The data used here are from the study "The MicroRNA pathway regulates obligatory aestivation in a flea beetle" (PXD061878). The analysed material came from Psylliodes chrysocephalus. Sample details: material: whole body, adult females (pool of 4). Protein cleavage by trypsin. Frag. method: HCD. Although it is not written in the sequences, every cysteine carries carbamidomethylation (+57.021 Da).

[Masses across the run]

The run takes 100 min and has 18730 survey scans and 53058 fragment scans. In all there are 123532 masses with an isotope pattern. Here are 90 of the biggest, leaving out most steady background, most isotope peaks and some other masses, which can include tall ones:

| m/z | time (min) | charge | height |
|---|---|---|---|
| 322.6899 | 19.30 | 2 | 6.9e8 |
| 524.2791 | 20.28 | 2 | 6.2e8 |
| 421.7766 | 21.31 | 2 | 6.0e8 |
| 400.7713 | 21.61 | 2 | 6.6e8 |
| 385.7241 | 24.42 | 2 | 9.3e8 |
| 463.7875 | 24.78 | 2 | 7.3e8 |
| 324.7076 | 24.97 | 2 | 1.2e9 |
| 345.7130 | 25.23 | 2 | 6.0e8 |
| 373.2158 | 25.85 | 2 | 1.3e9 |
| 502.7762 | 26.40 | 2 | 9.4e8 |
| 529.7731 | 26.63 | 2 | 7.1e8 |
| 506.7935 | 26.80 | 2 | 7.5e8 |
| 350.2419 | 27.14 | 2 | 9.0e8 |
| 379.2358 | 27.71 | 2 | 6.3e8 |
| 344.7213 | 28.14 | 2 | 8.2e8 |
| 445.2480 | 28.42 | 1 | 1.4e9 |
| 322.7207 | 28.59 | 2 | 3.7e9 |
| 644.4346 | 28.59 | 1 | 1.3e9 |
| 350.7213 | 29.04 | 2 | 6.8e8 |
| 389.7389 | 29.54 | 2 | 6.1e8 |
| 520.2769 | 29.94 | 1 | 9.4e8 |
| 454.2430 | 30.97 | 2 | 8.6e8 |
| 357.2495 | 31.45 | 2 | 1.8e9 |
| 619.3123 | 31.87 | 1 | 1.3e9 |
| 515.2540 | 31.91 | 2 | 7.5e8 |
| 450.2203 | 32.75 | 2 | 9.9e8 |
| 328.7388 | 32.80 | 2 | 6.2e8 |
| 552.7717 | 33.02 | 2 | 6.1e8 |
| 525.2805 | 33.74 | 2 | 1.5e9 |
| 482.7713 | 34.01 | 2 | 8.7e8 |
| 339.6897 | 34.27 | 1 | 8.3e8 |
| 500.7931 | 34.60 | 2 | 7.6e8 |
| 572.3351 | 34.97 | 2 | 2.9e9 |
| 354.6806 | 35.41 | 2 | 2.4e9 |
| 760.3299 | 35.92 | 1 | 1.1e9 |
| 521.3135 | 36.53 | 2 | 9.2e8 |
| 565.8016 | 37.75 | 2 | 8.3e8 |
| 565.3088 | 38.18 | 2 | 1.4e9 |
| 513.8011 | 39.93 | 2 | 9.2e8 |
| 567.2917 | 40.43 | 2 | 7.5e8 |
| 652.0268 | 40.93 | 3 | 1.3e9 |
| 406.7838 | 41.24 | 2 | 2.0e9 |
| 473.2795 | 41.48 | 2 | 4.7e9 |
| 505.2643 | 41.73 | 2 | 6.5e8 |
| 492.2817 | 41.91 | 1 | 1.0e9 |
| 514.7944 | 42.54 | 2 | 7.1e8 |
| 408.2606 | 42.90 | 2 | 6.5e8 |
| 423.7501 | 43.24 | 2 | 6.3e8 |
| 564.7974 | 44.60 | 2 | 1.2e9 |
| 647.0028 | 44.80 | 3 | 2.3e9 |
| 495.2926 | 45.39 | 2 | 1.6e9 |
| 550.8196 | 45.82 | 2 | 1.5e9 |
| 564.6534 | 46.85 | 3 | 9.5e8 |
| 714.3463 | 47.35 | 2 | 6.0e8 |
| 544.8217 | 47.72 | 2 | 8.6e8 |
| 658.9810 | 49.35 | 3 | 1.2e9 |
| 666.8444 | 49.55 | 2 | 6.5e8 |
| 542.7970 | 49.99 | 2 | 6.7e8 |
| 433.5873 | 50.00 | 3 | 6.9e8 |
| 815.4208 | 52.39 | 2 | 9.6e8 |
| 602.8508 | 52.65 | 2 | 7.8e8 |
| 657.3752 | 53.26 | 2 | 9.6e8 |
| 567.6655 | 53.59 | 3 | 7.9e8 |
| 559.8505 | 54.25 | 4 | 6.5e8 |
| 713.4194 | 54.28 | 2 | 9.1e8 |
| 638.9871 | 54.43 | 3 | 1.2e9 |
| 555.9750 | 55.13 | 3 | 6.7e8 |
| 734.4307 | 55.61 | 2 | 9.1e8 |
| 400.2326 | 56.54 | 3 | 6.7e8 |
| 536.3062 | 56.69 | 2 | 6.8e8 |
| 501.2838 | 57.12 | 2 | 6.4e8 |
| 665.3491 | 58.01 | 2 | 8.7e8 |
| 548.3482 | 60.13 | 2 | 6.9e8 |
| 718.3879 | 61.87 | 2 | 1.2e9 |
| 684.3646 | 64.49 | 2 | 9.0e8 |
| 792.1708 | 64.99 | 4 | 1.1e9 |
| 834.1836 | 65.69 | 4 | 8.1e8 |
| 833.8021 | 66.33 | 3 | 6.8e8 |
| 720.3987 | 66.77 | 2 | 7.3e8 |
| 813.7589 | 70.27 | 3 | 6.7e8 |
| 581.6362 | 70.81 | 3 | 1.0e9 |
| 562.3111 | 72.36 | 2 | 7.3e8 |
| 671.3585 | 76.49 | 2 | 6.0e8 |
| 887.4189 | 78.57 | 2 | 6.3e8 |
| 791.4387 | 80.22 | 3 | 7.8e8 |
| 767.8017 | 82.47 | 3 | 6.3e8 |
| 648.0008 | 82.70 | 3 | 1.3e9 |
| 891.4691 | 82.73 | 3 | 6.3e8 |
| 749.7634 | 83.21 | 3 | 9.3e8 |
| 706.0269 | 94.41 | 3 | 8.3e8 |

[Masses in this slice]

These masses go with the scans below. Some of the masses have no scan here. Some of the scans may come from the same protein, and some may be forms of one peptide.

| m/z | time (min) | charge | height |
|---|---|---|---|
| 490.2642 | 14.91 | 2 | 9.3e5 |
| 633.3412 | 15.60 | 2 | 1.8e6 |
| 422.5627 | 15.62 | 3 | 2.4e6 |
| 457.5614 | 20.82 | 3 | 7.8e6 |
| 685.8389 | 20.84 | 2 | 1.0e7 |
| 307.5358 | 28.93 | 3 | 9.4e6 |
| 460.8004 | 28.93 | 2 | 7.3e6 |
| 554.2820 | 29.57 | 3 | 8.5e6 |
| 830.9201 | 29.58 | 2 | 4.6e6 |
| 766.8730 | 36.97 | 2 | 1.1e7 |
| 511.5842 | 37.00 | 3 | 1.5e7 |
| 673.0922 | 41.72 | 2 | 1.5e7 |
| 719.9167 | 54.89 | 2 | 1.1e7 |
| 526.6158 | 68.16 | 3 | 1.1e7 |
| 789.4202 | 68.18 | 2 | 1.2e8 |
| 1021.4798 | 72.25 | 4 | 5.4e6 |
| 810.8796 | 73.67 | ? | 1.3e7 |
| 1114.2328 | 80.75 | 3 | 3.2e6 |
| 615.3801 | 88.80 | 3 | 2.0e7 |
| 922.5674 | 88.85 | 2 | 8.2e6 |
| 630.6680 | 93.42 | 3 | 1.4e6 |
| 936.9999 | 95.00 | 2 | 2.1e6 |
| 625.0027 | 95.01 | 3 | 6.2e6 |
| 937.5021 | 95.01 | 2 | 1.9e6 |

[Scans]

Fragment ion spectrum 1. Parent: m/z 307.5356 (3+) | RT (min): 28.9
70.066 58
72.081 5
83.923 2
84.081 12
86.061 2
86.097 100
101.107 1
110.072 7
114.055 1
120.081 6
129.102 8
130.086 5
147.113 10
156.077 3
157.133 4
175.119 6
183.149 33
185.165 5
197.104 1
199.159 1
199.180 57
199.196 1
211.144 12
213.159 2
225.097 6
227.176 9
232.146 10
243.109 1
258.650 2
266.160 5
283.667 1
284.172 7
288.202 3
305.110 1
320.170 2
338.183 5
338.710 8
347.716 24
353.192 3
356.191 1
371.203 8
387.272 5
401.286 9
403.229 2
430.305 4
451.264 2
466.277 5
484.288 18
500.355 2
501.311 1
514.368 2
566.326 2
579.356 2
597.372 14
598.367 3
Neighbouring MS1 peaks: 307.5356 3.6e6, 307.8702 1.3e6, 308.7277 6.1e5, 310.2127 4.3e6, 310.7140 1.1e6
What each peak is:
- 147.113: y1 +K
- 284.172: y2 +H
- 371.203: y3 +S
- 484.288: y4 +L
- 597.372: y5 +L
- 347.716: y6(2+) +P
- 232.146: y6(3+)
- 227.176: b2 +LI
- 129.102: y1-H2O
- 130.086: y1-NH3
- 266.160: y2-H2O
- 353.192: y3-H2O
- 466.277: y4-H2O
- 579.356: y5-H2O
- 338.710: y6-H2O(2+)
- 199.180: a2
- 183.149: internal-IP-CO
- 197.104: internal-SH-CO
- 211.144: internal-IP
- 225.097: internal-SH
- 320.170: internal-LSH-H2O
- 338.183: internal-LSH
- 451.264: internal-LLSH
- 70.066: P immonium
- 84.081: K-NH3 immonium
- 86.097: L/I immonium
- 101.107: K immonium
- 110.072: H immonium
ID: LIPLLSHK
Estimated probability: 99%
From: Importin subunit alpha (PSYICH_LOCUS13684, A0A9P0GFE4)

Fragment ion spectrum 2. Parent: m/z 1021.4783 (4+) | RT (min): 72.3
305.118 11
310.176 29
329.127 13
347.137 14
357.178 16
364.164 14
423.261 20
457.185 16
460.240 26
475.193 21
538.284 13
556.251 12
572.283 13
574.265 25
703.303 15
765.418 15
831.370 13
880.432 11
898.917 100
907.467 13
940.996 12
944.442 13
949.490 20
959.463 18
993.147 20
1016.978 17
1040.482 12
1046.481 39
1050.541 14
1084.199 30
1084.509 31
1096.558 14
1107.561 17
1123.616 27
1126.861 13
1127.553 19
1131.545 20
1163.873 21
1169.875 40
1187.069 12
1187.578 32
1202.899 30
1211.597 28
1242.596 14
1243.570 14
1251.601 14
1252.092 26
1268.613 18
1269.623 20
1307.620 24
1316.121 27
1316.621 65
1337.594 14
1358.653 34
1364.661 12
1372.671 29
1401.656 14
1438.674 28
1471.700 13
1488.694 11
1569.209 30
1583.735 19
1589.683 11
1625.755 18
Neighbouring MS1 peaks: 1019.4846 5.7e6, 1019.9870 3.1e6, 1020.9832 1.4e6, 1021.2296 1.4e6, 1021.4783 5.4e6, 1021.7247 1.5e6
What each peak is:
- 310.176: y2 +YK
- 423.261: y3 +I
- 538.284: y4 +D
- 765.418: y6 +NI
- 880.432: y7 +D
- 1131.545: y9 +NH
- 1372.671: y11 +LQ
- 907.467: y15(2+)
- 1187.069: y20(2+)
- 1251.601: y21(2+) +E
- 1316.121: y22(2+) +E
- 1488.694: y25(2+) +TMI
- 347.137: b4
- 475.193: b5 +Q
- 574.265: b6 +V
- 703.303: b7 +E
- 831.370: b8 +Q
- 944.442: b9 +L
- 1242.596: y10-NH3
- 1307.620: y22-NH3(2+)
- 329.127: b4-H2O
- 457.185: b5-H2O
- 556.251: b6-H2O
- 357.178: internal-QVE
- 1187.578: y20(2+) 13C
- 1252.092: y21(2+) 13C
- 1316.621: y22(2+) 13C
ID: MAGSQVEQLCTMIEECNGLDKIEALQNHDNIDIYK at M+3
Estimated probability: 75%
Could also be: MAGSQVEQLCTMIEECN(+0.98)GLDKIEALQNHDNIDIYK at M+2 (prob. 20%)
Deamidation and a 13C precursor both add about 1 Da.
From: Importin subunit alpha (PSYICH_LOCUS13684, A0A9P0GFE4)

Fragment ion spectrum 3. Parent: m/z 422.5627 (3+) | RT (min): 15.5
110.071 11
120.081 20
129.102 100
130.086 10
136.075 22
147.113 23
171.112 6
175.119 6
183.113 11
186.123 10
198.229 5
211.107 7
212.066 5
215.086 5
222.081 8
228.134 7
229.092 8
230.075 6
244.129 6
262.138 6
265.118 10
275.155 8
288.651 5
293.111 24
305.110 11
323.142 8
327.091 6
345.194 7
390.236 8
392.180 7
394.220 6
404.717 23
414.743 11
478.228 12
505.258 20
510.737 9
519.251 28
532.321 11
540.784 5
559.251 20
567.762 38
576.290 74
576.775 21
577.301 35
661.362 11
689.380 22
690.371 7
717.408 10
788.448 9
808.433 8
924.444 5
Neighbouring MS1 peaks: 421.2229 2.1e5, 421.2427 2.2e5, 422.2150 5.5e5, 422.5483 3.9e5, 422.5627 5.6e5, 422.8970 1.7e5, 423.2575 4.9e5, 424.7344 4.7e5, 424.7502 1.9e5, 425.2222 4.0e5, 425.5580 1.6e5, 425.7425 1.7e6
What each peak is:
- 147.113: y1 +K
- 262.138: y2 +D
- 390.236: y3 +K
- 505.258: y4 +D
- 576.290: y5 +A
- 288.651: y5(2+)
- 689.380: y6 +L
- 345.194: y6(2+)
- 788.448: y7 +V
- 540.784: y9(2+) +YE
- 186.123: b2 +GK
- 478.228: b4 +YE
- 577.301: b5 +V
- 690.371: b6 +L
- 129.102: y1-H2O
- 130.086: y1-NH3
- 244.129: y2-H2O
- 392.180: internal-YEV
- 136.075: Y immonium
ID: GKYEVLADKDK
Estimated probability: 99%
From: HMG box domain-containing protein (PSYICH_LOCUS7776, A0A9P0GC46)

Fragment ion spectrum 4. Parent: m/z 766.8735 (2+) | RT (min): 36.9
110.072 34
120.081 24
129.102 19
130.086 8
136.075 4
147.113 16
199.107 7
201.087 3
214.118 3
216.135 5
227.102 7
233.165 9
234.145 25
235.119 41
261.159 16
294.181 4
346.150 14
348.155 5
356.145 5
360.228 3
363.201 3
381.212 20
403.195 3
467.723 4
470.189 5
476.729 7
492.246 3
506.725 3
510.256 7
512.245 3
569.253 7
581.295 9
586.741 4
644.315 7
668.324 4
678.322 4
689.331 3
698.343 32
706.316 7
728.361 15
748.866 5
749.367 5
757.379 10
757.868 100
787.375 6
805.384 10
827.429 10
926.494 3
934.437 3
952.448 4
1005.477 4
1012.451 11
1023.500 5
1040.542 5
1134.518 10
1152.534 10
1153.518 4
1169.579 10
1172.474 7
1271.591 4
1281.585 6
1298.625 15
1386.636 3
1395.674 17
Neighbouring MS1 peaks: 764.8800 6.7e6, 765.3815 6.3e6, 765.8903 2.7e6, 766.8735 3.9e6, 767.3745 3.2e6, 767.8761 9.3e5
What each peak is:
- 147.113: y1 +K
- 234.145: y2 +S
- 381.212: y3 +F
- 510.256: y4 +E
- 581.295: y5 +A
- 728.361: y6 +F
- 827.429: y7 +V
- 926.494: y8 +V
- 1040.542: y9 +N
- 1169.579: y10 +E
- 1298.625: y11 +E
- 1395.674: y12 +P
- 698.343: y12(2+)
- 235.119: b2 +HP
- 706.316: b6
- 805.384: b7 +V
- 403.195: b7(2+)
- 952.448: b8 +F
- 476.729: b8(2+)
- 512.245: b9(2+) +A
- 1152.534: b10 +E
- 1386.636: b12 +FS
- 129.102: y1-H2O
- 130.086: y1-NH3
- 216.135: y2-H2O
- 363.201: y3-H2O
- 492.246: y4-H2O
- 689.331: y12-H2O(2+)
- 346.150: b3-H2O
- 787.375: b7-H2O
- 934.437: b8-H2O
- 467.723: b8-H2O(2+)
- 1005.477: b9-H2O
- 1134.518: b10-H2O
- 1281.585: b11-H2O
- 678.322: a6
- 757.868: parent-H2O(2+)
- 199.107: internal-PE-CO
- 201.087: internal-AE
- 214.118: internal-NV
- 227.102: internal-PE
- 348.155: internal-FAE
- 356.145: internal-PEE
- 470.189: internal-PEEN
- 569.253: internal-PEENV
- 668.324: internal-PEENVV
- 110.072: H immonium
- 120.081: F immonium
ID: HPEENVVFAEFSK
Estimated probability: 99%
From: HMG box domain-containing protein (PSYICH_LOCUS7776, A0A9P0GC46)

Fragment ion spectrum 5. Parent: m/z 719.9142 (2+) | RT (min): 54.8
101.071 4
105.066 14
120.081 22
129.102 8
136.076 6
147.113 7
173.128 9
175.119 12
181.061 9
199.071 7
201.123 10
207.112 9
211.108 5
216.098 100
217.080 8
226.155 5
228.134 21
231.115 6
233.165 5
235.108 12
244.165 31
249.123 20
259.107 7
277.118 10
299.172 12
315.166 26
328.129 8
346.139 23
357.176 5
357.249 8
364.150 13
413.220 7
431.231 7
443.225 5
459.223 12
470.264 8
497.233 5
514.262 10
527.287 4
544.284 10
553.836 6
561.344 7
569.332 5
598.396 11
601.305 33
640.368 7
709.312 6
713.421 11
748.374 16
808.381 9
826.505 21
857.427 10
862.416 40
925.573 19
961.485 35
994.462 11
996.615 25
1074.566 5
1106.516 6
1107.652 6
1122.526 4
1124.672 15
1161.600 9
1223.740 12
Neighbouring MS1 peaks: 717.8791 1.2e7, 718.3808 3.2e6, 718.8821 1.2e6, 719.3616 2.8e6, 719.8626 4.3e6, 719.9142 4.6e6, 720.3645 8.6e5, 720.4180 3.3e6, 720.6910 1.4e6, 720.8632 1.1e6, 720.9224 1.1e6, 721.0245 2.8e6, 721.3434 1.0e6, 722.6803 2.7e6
What each peak is:
- 147.113: y1 +K
- 244.165: y2 +P
- 357.249: y3 +L
- 598.396: y6 +AGL
- 713.421: y7 +D
- 826.505: y8 +I
- 925.573: y9 +V
- 996.615: y10 +A
- 1124.672: y11 +Q
- 1223.740: y12 +V
- 216.098: b2 +SQ
- 315.166: b3 +V
- 443.225: b4 +Q
- 514.262: b5 +A
- 129.102: y1-H2O
- 226.155: y2-H2O
- 1107.652: y11-NH3
- 553.836: y11-H2O(2+)
- 199.071: b2-NH3
- 497.233: b5-NH3
- 299.172: internal-VQA
- 357.176: internal-IDAG
- 101.071: Q immonium
ID: SQVQAVIDAGLLPK
Estimated probability: 99%
From: Importin subunit alpha (PSYICH_LOCUS13684, A0A9P0GFE4)
Further peaks fit a co-eluting peptide: EFSIVNFGPNASR, 2+, precursor 719.36. Ions: y1 175.119, b2 277.118, b3 364.150, y5 544.284, y6 601.305, y7 748.374, y8 862.416, y9 961.485, y10 1074.566, y11 1161.600

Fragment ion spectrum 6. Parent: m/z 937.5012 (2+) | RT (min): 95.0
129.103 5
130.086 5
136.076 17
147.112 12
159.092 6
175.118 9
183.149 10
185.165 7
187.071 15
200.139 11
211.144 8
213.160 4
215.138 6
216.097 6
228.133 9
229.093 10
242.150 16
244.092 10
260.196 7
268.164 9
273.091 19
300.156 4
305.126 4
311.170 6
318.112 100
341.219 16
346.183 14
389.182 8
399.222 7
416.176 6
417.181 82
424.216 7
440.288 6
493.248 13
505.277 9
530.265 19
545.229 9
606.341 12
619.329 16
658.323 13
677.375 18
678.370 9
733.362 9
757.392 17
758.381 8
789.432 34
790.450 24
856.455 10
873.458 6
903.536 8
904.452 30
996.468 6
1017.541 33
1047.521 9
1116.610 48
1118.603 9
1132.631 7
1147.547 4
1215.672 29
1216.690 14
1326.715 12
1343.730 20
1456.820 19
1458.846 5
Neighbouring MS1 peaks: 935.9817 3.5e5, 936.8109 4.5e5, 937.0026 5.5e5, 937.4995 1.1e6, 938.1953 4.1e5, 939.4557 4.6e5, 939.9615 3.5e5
What each peak is:
- 147.112: y1 +K
- 260.196: y2 +L
- 505.277: y4 +NM
- 619.329: y5 +N
- 789.432: y7 +GI
- 904.452: y8 +D
- 1017.541: y9 +L
- 1116.610: y10 +V
- 1215.672: y11 +V
- 1343.730: y12 +Q
- 1456.820: y13 +I
- 187.071: b2 +DA
- 318.112: b3 +M
- 417.181: b4 +V
- 530.265: b5 +I
- 658.323: b6 +Q
- 757.392: b7 +V
- 856.455: b8 +V
- 129.103: y1-H2O
- 130.086: y1-NH3
- 1326.715: y12-NH3
- 185.165: internal-VI-CO
- 200.139: internal-QV-CO
- 213.160: internal-VI
- 228.133: internal-QV
- 229.093: internal-NN
- 242.150: internal-IQ
- 341.219: internal-VIQ
- 399.222: internal-LDGI
- 440.288: internal-VIQV
ID: DAMVIQVVLDGINNMLK at M+1
Estimated probability: 99%
From: Importin subunit alpha (PSYICH_LOCUS13684, A0A9P0GFE4)

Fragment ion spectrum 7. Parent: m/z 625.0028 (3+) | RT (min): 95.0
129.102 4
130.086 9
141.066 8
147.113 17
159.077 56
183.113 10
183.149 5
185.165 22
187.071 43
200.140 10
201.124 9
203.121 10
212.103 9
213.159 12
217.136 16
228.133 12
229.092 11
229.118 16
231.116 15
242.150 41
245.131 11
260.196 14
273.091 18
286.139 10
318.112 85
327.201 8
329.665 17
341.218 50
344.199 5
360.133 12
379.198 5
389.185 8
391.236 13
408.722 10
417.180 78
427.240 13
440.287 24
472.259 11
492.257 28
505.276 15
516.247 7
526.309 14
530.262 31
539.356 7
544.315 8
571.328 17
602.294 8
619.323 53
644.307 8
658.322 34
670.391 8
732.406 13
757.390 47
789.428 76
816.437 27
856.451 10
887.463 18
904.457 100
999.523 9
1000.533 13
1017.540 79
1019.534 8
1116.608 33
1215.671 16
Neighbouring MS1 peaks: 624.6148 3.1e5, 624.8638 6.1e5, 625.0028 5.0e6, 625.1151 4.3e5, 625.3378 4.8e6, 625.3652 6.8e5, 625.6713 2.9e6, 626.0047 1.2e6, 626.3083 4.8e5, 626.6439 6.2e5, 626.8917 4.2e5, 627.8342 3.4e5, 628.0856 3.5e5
What each peak is:
- 147.113: y1 +K
- 260.196: y2 +L
- 391.236: y3 +M
- 505.276: y4 +N
- 619.323: y5 +N
- 732.406: y6 +I
- 789.428: y7 +G
- 904.457: y8 +D
- 1017.540: y9 +L
- 1116.608: y10 +V
- 1215.671: y11 +V
- 187.071: b2 +DA
- 318.112: b3 +M
- 417.180: b4 +V
- 530.262: b5 +I
- 658.322: b6 +Q
- 757.390: b7 +V
- 856.451: b8 +V
- 129.102: y1-H2O
- 130.086: y1-NH3
- 602.294: y5-NH3
- 999.523: y9-H2O
- 159.077: a2
- 389.185: a4
- 185.165: internal-VI-CO
- 200.140: internal-QV-CO
- 201.124: internal-LD-CO
- 203.121: internal-MV-CO
- 213.159: internal-VI
- 217.136: internal-ML-CO
- 228.133: internal-QV
- 229.092: internal-NN
- 229.118: internal-LD
- 231.116: internal-MV
- 242.150: internal-IQ
- 245.131: internal-ML
- 286.139: internal-LDG
- 327.201: internal-QVV
- 341.218: internal-VIQ
- 344.199: internal-MVI
- 360.133: internal-NNM
- 440.287: internal-VIQV
- 472.259: internal-MVIQ
ID: DAMVIQVVLDGINNMLK
Estimated probability: 99%
From: Importin subunit alpha (PSYICH_LOCUS13684, A0A9P0GFE4)

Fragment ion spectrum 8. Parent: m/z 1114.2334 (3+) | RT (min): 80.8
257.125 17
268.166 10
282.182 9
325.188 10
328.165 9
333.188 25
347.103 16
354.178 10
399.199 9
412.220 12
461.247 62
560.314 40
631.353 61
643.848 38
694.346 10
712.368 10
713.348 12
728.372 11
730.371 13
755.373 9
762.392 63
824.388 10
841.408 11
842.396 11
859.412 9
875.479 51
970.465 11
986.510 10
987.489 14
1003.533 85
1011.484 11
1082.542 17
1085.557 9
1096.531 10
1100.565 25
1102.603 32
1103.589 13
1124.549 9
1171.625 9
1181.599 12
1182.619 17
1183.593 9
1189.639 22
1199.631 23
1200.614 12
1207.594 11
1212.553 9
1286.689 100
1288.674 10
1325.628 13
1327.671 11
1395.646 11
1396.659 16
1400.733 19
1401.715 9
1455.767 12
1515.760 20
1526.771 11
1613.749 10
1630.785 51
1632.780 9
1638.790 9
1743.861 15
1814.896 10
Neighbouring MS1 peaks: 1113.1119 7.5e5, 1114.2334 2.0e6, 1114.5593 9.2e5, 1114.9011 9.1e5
What each peak is:
- 333.188: y3 +SAR
- 461.247: y4 +Q
- 560.314: y5 +V
- 631.353: y6 +A
- 762.392: y7 +M
- 875.479: y8 +L
- 1003.533: y9 +Q
- 1102.603: y10 +V
- 1189.639: y11 +S
- 1286.689: y12 +P
- 643.848: y12(2+)
- 1400.733: y13 +N
- 1515.760: y14 +D
- 1630.785: y15 +D
- 1743.861: y16 +I
- 1814.896: y17 +A
- 730.371: b7
- 859.412: b8 +E
- 987.489: b9 +Q
- 1100.565: b10 +L
- 1199.631: b11 +V
- 1327.671: b12 +Q
- 1526.771: b14 +QA
- 986.510: y9-NH3
- 1171.625: y11-H2O
- 1613.749: y15-NH3
- 712.368: b7-H2O
- 713.348: b7-NH3
- 841.408: b8-H2O
- 842.396: b8-NH3
- 1082.542: b10-H2O
- 1181.599: b11-H2O
- 257.125: internal-QQ
- 399.199: internal-QQAA
- 412.220: internal-PSVQ
ID: SLSNTNLEQLVQQAAIDDNPSVQLMAVQSAR
Estimated probability: 99%
From: Importin subunit alpha (PSYICH_LOCUS13684, A0A9P0GFE4)

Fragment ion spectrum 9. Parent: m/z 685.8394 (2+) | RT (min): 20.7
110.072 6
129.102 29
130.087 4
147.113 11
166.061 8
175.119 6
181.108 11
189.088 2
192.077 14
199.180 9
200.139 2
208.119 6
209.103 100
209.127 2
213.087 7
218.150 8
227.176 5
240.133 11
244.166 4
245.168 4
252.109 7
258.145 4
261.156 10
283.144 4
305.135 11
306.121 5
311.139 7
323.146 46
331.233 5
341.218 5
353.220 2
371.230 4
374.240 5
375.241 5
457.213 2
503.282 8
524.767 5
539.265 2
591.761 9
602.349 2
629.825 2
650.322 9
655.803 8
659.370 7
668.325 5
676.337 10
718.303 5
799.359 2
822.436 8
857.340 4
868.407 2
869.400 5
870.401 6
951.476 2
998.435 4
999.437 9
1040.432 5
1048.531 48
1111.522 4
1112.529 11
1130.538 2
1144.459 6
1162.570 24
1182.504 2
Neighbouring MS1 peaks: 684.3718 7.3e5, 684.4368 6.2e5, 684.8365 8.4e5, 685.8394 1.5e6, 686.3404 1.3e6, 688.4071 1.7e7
What each peak is:
- 147.113: y1 +K
- 218.150: y2 +A
- 331.233: y3 +I
- 503.282: y5 +GD
- 602.349: y6 +V
- 659.370: y7 +G
- 822.436: y8 +Y
- 951.476: y9 +E
- 1048.531: y10 +P
- 524.767: y10(2+)
- 1162.570: y11 +N
- 650.322: y12(2+) +H
- 209.103: b2 +AH
- 323.146: b3 +N
- 1040.432: b10
- 129.102: y1-H2O
- 130.087: y1-NH3
- 200.139: y2-H2O
- 305.135: b3-H2O
- 306.121: b3-NH3
- 181.108: a2
- 252.109: internal-HN
- 110.072: H immonium
ID: AHNPEYGVGDIAK
Estimated probability: 99%
From: HMG box domain-containing protein (PSYICH_LOCUS7776, A0A9P0GC46)

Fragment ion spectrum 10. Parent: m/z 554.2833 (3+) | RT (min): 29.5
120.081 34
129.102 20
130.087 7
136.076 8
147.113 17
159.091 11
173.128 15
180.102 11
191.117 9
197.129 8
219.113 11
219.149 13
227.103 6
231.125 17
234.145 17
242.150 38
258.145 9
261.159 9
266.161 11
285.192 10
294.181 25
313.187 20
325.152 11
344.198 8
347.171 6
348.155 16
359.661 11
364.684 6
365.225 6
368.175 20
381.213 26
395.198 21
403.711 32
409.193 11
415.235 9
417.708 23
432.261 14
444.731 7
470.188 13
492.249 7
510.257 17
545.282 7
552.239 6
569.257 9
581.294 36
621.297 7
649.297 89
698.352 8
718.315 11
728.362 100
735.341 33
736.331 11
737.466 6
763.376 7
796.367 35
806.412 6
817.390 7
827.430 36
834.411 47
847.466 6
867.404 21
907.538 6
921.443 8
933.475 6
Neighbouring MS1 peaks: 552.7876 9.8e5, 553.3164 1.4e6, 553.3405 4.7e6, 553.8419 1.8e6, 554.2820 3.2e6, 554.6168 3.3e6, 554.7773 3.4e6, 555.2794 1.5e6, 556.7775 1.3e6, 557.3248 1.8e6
Against scan 4, the neutral mass is about 128.10 Da heavier. The peaks in common include that scan's y1, y2, y3, y4, y5, y6 and y7. Shifted by that mass: scan 4's b6 to 834.411 (b7 here), b7 to 933.475 (b8 here).
What each peak is:
- 147.113: y1 +K
- 234.145: y2 +S
- 381.213: y3 +F
- 510.257: y4 +E
- 581.294: y5 +A
- 728.362: y6 +F
- 364.684: y6(2+)
- 827.430: y7 +V
- 266.161: b2 +KH
- 621.297: b5 +PEE
- 735.341: b6 +N
- 368.175: b6(2+)
- 834.411: b7 +V
- 417.708: b7(2+)
- 933.475: b8 +V
- 129.102: y1-H2O
- 130.087: y1-NH3
- 492.249: y4-H2O
- 718.315: b6-NH3
- 359.661: b6-NH3(2+)
- 817.390: b7-NH3
- 409.193: b7-NH3(2+)
- 806.412: a7
- 191.117: internal-FA-CO
- 219.113: internal-FA
- 227.103: internal-PE
- 313.187: internal-NVV
- 348.155: internal-FAE
- 470.188: internal-PEEN
- 569.257: internal-PEENV
- 120.081: F immonium
ID: KHPEENVVFAEFSK
Estimated probability: 99%
From: HMG box domain-containing protein (PSYICH_LOCUS7776, A0A9P0GC46)

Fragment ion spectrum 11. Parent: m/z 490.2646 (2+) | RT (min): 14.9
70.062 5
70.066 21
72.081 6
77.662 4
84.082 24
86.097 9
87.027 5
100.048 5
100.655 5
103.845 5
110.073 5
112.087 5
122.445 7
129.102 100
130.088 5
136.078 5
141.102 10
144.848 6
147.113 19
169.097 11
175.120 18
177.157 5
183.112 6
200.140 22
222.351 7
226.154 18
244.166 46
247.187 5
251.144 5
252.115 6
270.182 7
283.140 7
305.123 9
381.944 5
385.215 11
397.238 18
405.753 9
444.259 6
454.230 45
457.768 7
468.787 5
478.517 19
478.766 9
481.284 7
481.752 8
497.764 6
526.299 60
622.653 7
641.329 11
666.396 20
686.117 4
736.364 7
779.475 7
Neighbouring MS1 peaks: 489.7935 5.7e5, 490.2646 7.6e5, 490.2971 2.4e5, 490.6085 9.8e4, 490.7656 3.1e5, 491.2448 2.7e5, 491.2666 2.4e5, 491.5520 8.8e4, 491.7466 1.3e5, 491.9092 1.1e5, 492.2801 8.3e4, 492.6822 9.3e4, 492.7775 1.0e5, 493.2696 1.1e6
What each peak is:
- 147.113: y1 +K
- 244.166: y2 +P
- 526.299: y5 +PNA
- 641.329: y6 +D
- 385.215: y7(2+) +K
- 454.230: b4
- 736.364: b7 +PNA
- 129.102: y1-H2O
- 130.088: y1-NH3
- 226.154: y2-H2O
- 183.112: a2
- 481.752: parent-NH3(2+)
- 283.140: internal-PNA
- 70.066: P immonium
- 72.081: V immonium
- 84.082: K-NH3 immonium
ID: (-17.03)-QVKDPNAPK
Estimated probability: 85%
From: HMG box domain-containing protein (PSYICH_LOCUS7776, A0A9P0GC46)

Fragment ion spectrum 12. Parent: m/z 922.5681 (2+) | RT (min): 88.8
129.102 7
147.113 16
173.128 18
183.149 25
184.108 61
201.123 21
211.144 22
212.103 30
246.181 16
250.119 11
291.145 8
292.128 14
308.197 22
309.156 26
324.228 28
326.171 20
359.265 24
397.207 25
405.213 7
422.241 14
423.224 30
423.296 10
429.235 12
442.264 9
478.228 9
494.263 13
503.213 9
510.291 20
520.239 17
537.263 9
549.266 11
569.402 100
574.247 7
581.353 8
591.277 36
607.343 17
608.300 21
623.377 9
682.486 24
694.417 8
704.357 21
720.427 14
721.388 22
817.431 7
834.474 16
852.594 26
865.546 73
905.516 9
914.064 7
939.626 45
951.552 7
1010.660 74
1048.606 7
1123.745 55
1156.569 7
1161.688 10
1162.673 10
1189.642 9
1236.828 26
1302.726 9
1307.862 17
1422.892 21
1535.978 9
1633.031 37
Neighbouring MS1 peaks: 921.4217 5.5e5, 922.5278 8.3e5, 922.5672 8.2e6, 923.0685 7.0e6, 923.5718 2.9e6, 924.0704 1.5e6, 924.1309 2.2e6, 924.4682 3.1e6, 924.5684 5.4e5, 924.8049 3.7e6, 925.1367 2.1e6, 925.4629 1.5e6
What each peak is:
- 147.113: y1 +K
- 246.181: y2 +V
- 359.265: y3 +L
- 569.402: y5 +PI
- 682.486: y6 +L
- 852.594: y8 +GI
- 939.626: y9 +S
- 1010.660: y10 +A
- 1123.745: y11 +I
- 1236.828: y12 +L
- 1307.862: y13 +A
- 1422.892: y14 +D
- 1535.978: y15 +I
- 1633.031: y16 +P
- 865.546: y17(2+) +P
- 212.103: b2 +NP
- 309.156: b3 +P
- 422.241: b4 +I
- 537.263: b5 +D
- 608.300: b6 +A
- 721.388: b7 +L
- 834.474: b8 +I
- 905.516: b9 +A
- 129.102: y1-H2O
- 291.145: b3-H2O
- 292.128: b3-NH3
- 405.213: b4-NH3
- 520.239: b5-NH3
- 591.277: b6-NH3
- 704.357: b7-NH3
- 184.108: a2
- 183.149: internal-PI-CO
- 211.144: internal-PI
- 308.197: internal-PPI
- 324.228: internal-ILP
- 326.171: internal-PID
- 397.207: internal-PIDA
- 423.224: internal-PPID
- 423.296: internal-PILV
- 494.263: internal-PPIDA
- 510.291: internal-PIDAL
- 607.343: internal-PPIDAL
- 623.377: internal-PIDALI
ID: NPPIDALIASGILPILVK
Estimated probability: 99%
From: Importin subunit alpha (PSYICH_LOCUS13684, A0A9P0GFE4)

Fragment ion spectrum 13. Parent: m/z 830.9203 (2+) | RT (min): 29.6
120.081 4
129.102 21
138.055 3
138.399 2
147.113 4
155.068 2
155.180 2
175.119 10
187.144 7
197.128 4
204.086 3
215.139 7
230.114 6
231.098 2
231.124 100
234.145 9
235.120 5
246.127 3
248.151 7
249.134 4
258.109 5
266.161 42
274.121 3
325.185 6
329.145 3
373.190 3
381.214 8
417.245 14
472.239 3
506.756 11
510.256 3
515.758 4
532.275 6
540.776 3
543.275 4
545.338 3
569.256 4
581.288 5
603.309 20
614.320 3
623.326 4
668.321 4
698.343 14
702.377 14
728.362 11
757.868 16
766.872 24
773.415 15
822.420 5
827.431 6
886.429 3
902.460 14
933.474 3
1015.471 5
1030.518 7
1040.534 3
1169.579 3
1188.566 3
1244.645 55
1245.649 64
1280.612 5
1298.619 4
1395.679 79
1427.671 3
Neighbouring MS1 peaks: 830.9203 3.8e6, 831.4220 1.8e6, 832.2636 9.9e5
Same neutral mass as scan 10, at another charge and at about the same time. Recurring here: that scan's b8, y1, y2, y3, y4, y5, y6 and y7.
What each peak is:
- 147.113: y1 +K
- 234.145: y2 +S
- 381.214: y3 +F
- 510.256: y4 +E
- 581.288: y5 +A
- 728.362: y6 +F
- 827.431: y7 +V
- 1040.534: y9 +NV
- 1169.579: y10 +E
- 1298.619: y11 +E
- 1395.679: y12 +P
- 698.343: y12(2+)
- 766.872: y13(2+) +H
- 266.161: b2 +KH
- 933.474: b8
- 540.776: b9(2+) +F
- 1280.612: b11 +AE
- 757.868: b13(2+) +FS
- 129.102: y1-H2O
- 248.151: b2-H2O
- 249.134: b2-NH3
- 569.256: internal-PEENV
- 668.321: internal-PEENVV
- 120.081: F immonium
ID: KHPEENVVFAEFSK
Estimated probability: 99%
From: HMG box domain-containing protein (PSYICH_LOCUS7776, A0A9P0GC46)

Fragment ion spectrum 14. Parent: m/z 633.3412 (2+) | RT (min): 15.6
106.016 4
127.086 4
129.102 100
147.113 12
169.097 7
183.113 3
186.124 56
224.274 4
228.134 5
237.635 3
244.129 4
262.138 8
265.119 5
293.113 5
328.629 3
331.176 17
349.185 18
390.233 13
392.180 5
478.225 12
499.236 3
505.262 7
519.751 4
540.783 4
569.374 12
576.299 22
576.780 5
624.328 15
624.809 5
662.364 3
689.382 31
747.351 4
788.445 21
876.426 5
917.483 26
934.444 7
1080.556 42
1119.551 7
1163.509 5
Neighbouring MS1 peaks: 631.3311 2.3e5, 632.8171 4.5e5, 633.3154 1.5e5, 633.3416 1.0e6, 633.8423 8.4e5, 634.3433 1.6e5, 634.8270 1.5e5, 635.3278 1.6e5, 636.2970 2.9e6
Same neutral mass as scan 3, in a different charge state and at about the same time. The peaks in common include scan 3's y1, y2, y3, y4, y5, y6, y7 and y9(2+).
What each peak is:
- 147.113: y1 +K
- 262.138: y2 +D
- 390.233: y3 +K
- 505.262: y4 +D
- 576.299: y5 +A
- 689.382: y6 +L
- 788.445: y7 +V
- 917.483: y8 +E
- 1080.556: y9 +Y
- 540.783: y9(2+)
- 186.124: b2 +GK
- 349.185: b3 +Y
- 478.225: b4 +E
- 1119.551: b10
- 129.102: y1-H2O
- 244.129: y2-H2O
- 169.097: b2-NH3
- 331.176: b3-H2O
- 624.328: parent-H2O(2+)
- 265.119: internal-YE-CO
- 293.113: internal-YE
- 392.180: internal-YEV
ID: GKYEVLADKDK
Estimated probability: 99%
From: HMG box domain-containing protein (PSYICH_LOCUS7776, A0A9P0GC46)

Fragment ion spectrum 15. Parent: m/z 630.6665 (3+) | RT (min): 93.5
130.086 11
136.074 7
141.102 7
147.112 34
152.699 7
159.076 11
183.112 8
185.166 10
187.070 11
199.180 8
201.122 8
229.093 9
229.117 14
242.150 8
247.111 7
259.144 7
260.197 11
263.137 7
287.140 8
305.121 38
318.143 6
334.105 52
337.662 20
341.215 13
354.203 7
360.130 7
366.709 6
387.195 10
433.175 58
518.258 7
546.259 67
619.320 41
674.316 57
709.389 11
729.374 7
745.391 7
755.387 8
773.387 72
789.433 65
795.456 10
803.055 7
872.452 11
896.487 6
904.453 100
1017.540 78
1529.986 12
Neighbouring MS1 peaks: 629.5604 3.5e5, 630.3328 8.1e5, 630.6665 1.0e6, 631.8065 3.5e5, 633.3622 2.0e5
What each peak is:
- 147.112: y1 +K
- 260.197: y2 +L
- 619.320: y5 +NNM
- 366.709: y6(2+) +I
- 789.433: y7 +G
- 904.453: y8 +D
- 1017.540: y9 +L
- 187.070: b2 +DA
- 334.105: b3 +M(+15.99)
- 433.175: b4 +V
- 546.259: b5 +I
- 674.316: b6 +Q
- 773.387: b7 +V
- 872.452: b8 +V
- 130.086: y1-NH3
- 709.389: b7-CH4SO
- 755.387: b7-H2O
- 159.076: a2
- 745.391: a7
- 201.122: internal-LD-CO
- 229.093: internal-NN
- 229.117: internal-LD
- 242.150: internal-IQ
- 247.111: internal-M(+15.99)V
- 341.215: internal-VIQ
- 360.130: internal-NNM
ID: DAM(+15.99)VIQVVLDGINNMLK at M+1
Estimated probability: 99%
From: Importin subunit alpha (PSYICH_LOCUS13684, A0A9P0GFE4)

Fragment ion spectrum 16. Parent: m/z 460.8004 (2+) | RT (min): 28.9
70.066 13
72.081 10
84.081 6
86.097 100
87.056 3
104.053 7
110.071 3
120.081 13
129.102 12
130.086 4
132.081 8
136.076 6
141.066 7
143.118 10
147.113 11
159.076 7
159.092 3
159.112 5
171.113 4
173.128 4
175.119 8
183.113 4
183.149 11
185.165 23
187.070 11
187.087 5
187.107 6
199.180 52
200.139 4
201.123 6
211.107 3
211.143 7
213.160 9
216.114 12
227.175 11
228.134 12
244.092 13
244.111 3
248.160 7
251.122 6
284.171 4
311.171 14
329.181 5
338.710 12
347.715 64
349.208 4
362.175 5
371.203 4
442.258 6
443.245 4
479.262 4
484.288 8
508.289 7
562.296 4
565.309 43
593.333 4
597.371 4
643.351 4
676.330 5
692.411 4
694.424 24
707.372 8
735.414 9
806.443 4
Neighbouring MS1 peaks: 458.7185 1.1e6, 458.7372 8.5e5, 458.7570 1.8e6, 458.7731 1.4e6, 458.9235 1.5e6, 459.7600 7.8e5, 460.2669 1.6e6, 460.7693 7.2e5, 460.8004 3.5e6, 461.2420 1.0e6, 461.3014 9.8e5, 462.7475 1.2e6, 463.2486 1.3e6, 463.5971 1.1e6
The same neutral mass as scan 1, in a different charge state and at about the same time. Recurring here: that scan's b2, y1, y2, y3, y4, y5 and y6(2+).
What each peak is:
- 147.113: y1 +K
- 284.171: y2 +H
- 371.203: y3 +S
- 484.288: y4 +L
- 597.371: y5 +L
- 694.424: y6 +P
- 347.715: y6(2+)
- 227.175: b2 +LI
- 129.102: y1-H2O
- 130.086: y1-NH3
- 338.710: y6-H2O(2+)
- 199.180: a2
- 173.128: internal-LS-CO
- 183.113: internal-LS-H2O
- 183.149: internal-IP-CO
- 201.123: internal-LS
- 211.143: internal-IP
- 70.066: P immonium
- 84.081: K-NH3 immonium
- 86.097: L/I immonium
- 110.071: H immonium
ID: LIPLLSHK
Estimated probability: 99%
From: Importin subunit alpha (PSYICH_LOCUS13684, A0A9P0GFE4)
Further peaks fit a co-eluting peptide: ADGLGGLYR, 2+, precursor 461.25. Ions: y1 175.119, b2 187.070, b3 244.092, y4 508.289, y5 565.309, y7 735.414

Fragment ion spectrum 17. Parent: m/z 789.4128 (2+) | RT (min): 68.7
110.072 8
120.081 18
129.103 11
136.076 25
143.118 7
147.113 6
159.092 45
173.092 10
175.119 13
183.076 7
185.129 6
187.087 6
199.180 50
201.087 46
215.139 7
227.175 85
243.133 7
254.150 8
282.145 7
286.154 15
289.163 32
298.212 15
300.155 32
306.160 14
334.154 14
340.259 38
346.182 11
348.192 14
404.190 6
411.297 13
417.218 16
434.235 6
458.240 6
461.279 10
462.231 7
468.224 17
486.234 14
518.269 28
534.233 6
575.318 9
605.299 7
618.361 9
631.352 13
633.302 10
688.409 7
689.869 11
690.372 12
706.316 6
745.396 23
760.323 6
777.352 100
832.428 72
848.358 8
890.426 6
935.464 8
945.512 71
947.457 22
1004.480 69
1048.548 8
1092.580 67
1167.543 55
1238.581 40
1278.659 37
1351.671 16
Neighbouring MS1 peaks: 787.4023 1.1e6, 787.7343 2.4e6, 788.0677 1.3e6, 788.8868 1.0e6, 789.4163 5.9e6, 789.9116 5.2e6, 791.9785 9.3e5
What each peak is:
- 175.119: y1 +R
- 289.163: y2 +N
- 346.182: y3 +G
- 417.218: y4 +A
- 518.269: y5 +T
- 631.352: y6 +I
- 745.396: y7 +N
- 832.428: y8 +S
- 945.512: y9 +L
- 1092.580: y10 +F
- 1278.659: y11 +W
- 201.087: b2 +EA
- 300.155: b3 +V
- 486.234: b4 +W
- 633.302: b5 +F
- 947.457: b8 +LSN
- 183.076: b2-H2O
- 282.145: b3-H2O
- 468.224: b4-H2O
- 173.092: a2
- 458.240: a4
- 215.139: internal-IT
- 286.154: internal-VW
- 306.160: internal-WF-CO
- 334.154: internal-WF
- 348.192: internal-FLS
- 462.231: internal-FLSN
- 120.081: F immonium
- 159.092: W immonium
ID: EAVWFLSNITAGNR
Estimated probability: 90%
From: Importin subunit alpha (PSYICH_LOCUS13684, A0A9P0GFE4)

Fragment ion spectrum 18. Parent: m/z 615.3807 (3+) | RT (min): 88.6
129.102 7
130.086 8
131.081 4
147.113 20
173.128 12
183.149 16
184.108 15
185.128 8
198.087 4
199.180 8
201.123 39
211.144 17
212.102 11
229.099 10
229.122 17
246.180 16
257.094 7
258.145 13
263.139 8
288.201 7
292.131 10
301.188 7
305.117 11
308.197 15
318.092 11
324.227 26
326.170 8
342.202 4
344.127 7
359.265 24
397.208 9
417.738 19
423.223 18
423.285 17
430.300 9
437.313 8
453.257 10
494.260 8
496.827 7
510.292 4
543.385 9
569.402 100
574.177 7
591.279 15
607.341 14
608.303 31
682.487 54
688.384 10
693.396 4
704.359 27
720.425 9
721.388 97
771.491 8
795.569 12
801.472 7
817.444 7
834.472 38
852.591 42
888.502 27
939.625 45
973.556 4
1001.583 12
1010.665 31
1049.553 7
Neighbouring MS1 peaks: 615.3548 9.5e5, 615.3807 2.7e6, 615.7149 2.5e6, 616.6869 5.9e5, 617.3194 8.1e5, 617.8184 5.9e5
Same neutral mass as scan 12, at another charge and at about the same time. Shared peaks include scan 12's y1, y2, y3, y5, y6, y8, y9 and y10.
What each peak is:
- 147.113: y1 +K
- 246.180: y2 +V
- 359.265: y3 +L
- 569.402: y5 +PI
- 682.487: y6 +L
- 795.569: y7 +I
- 852.591: y8 +G
- 939.625: y9 +S
- 1010.665: y10 +A
- 212.102: b2 +NP
- 608.303: b6
- 721.388: b7 +L
- 834.472: b8 +I
- 1049.553: b11 +ASG
- 129.102: y1-H2O
- 130.086: y1-NH3
- 496.827: y10-H2O(2+)
- 292.131: b3-NH3
- 591.279: b6-NH3
- 704.359: b7-NH3
- 817.444: b8-NH3
- 184.108: a2
- 693.396: a7
- 183.149: internal-PI-CO
- 185.128: internal-AL
- 211.144: internal-PI
- 258.145: internal-SGI
- 308.197: internal-PPI
- 324.227: internal-ILP
- 326.170: internal-PID
- 397.208: internal-PIDA
- 423.223: internal-PPID
- 437.313: internal-ILPI
- 494.260: internal-PPIDA
- 510.292: internal-PIDAL
- 607.341: internal-PPIDAL
ID: NPPIDALIASGILPILVK
Estimated probability: 99%
From: Importin subunit alpha (PSYICH_LOCUS13684, A0A9P0GFE4)

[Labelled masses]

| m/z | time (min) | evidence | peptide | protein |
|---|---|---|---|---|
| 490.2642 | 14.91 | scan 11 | (-17.03)-QVKDPNAPK | HMG box domain-containing protein (A0A9P0GC46) |
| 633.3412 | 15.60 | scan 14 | GKYEVLADKDK | HMG box domain-containing protein (A0A9P0GC46) |
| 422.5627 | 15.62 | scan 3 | GKYEVLADKDK | HMG box domain-containing protein (A0A9P0GC46) |
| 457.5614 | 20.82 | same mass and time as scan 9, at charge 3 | AHNPEYGVGDIAK | HMG box domain-containing protein (A0A9P0GC46) |
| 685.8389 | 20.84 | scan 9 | AHNPEYGVGDIAK | HMG box domain-containing protein (A0A9P0GC46) |
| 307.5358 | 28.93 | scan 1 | LIPLLSHK | Importin subunit alpha (A0A9P0GFE4) |
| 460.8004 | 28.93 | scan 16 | LIPLLSHK | Importin subunit alpha (A0A9P0GFE4) |
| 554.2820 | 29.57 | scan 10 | KHPEENVVFAEFSK | HMG box domain-containing protein (A0A9P0GC46) |
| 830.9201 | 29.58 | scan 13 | KHPEENVVFAEFSK | HMG box domain-containing protein (A0A9P0GC46) |
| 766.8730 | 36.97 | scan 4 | HPEENVVFAEFSK | HMG box domain-containing protein (A0A9P0GC46) |
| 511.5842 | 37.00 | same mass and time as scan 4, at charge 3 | HPEENVVFAEFSK | HMG box domain-containing protein (A0A9P0GC46) |
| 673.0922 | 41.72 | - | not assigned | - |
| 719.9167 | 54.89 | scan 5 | SQVQAVIDAGLLPK | Importin subunit alpha (A0A9P0GFE4) |
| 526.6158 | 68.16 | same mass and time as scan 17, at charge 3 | EAVWFLSNITAGNR | Importin subunit alpha (A0A9P0GFE4) |
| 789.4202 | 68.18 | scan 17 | EAVWFLSNITAGNR | Importin subunit alpha (A0A9P0GFE4) |
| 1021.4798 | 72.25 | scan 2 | MAGSQVEQLCTMIEECNGLDKIEALQNHDNIDIYK at M+3 (uncertain) | Importin subunit alpha (A0A9P0GFE4) |
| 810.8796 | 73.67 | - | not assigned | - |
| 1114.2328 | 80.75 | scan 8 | SLSNTNLEQLVQQAAIDDNPSVQLMAVQSAR | Importin subunit alpha (A0A9P0GFE4) |
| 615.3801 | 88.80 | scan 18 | NPPIDALIASGILPILVK | Importin subunit alpha (A0A9P0GFE4) |
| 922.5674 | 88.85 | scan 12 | NPPIDALIASGILPILVK | Importin subunit alpha (A0A9P0GFE4) |
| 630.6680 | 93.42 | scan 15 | DAM(+15.99)VIQVVLDGINNMLK at M+1 | Importin subunit alpha (A0A9P0GFE4) |
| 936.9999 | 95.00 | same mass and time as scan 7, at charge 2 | DAMVIQVVLDGINNMLK | Importin subunit alpha (A0A9P0GFE4) |
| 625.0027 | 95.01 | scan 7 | DAMVIQVVLDGINNMLK | Importin subunit alpha (A0A9P0GFE4) |
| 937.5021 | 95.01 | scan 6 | DAMVIQVVLDGINNMLK at M+1 | Importin subunit alpha (A0A9P0GFE4) |

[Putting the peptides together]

- Scans 1, 2, 5, 6, 7, 8, 12, 15, 16, 17 and 18: 7 peptides of Importin subunit alpha (PSYICH_LOCUS13684, A0A9P0GFE4). These scans cover residues 63-93, 101-118, 286-293, 342-369 and 421-472 of its 516 residues.
- Scans 3, 4, 9, 10, 11, 13 and 14: 5 peptides of HMG box domain-containing protein (PSYICH_LOCUS7776, A0A9P0GC46). These scans cover residues 245-258, 308-316, 335-347 and 362-372 of its 418 residues.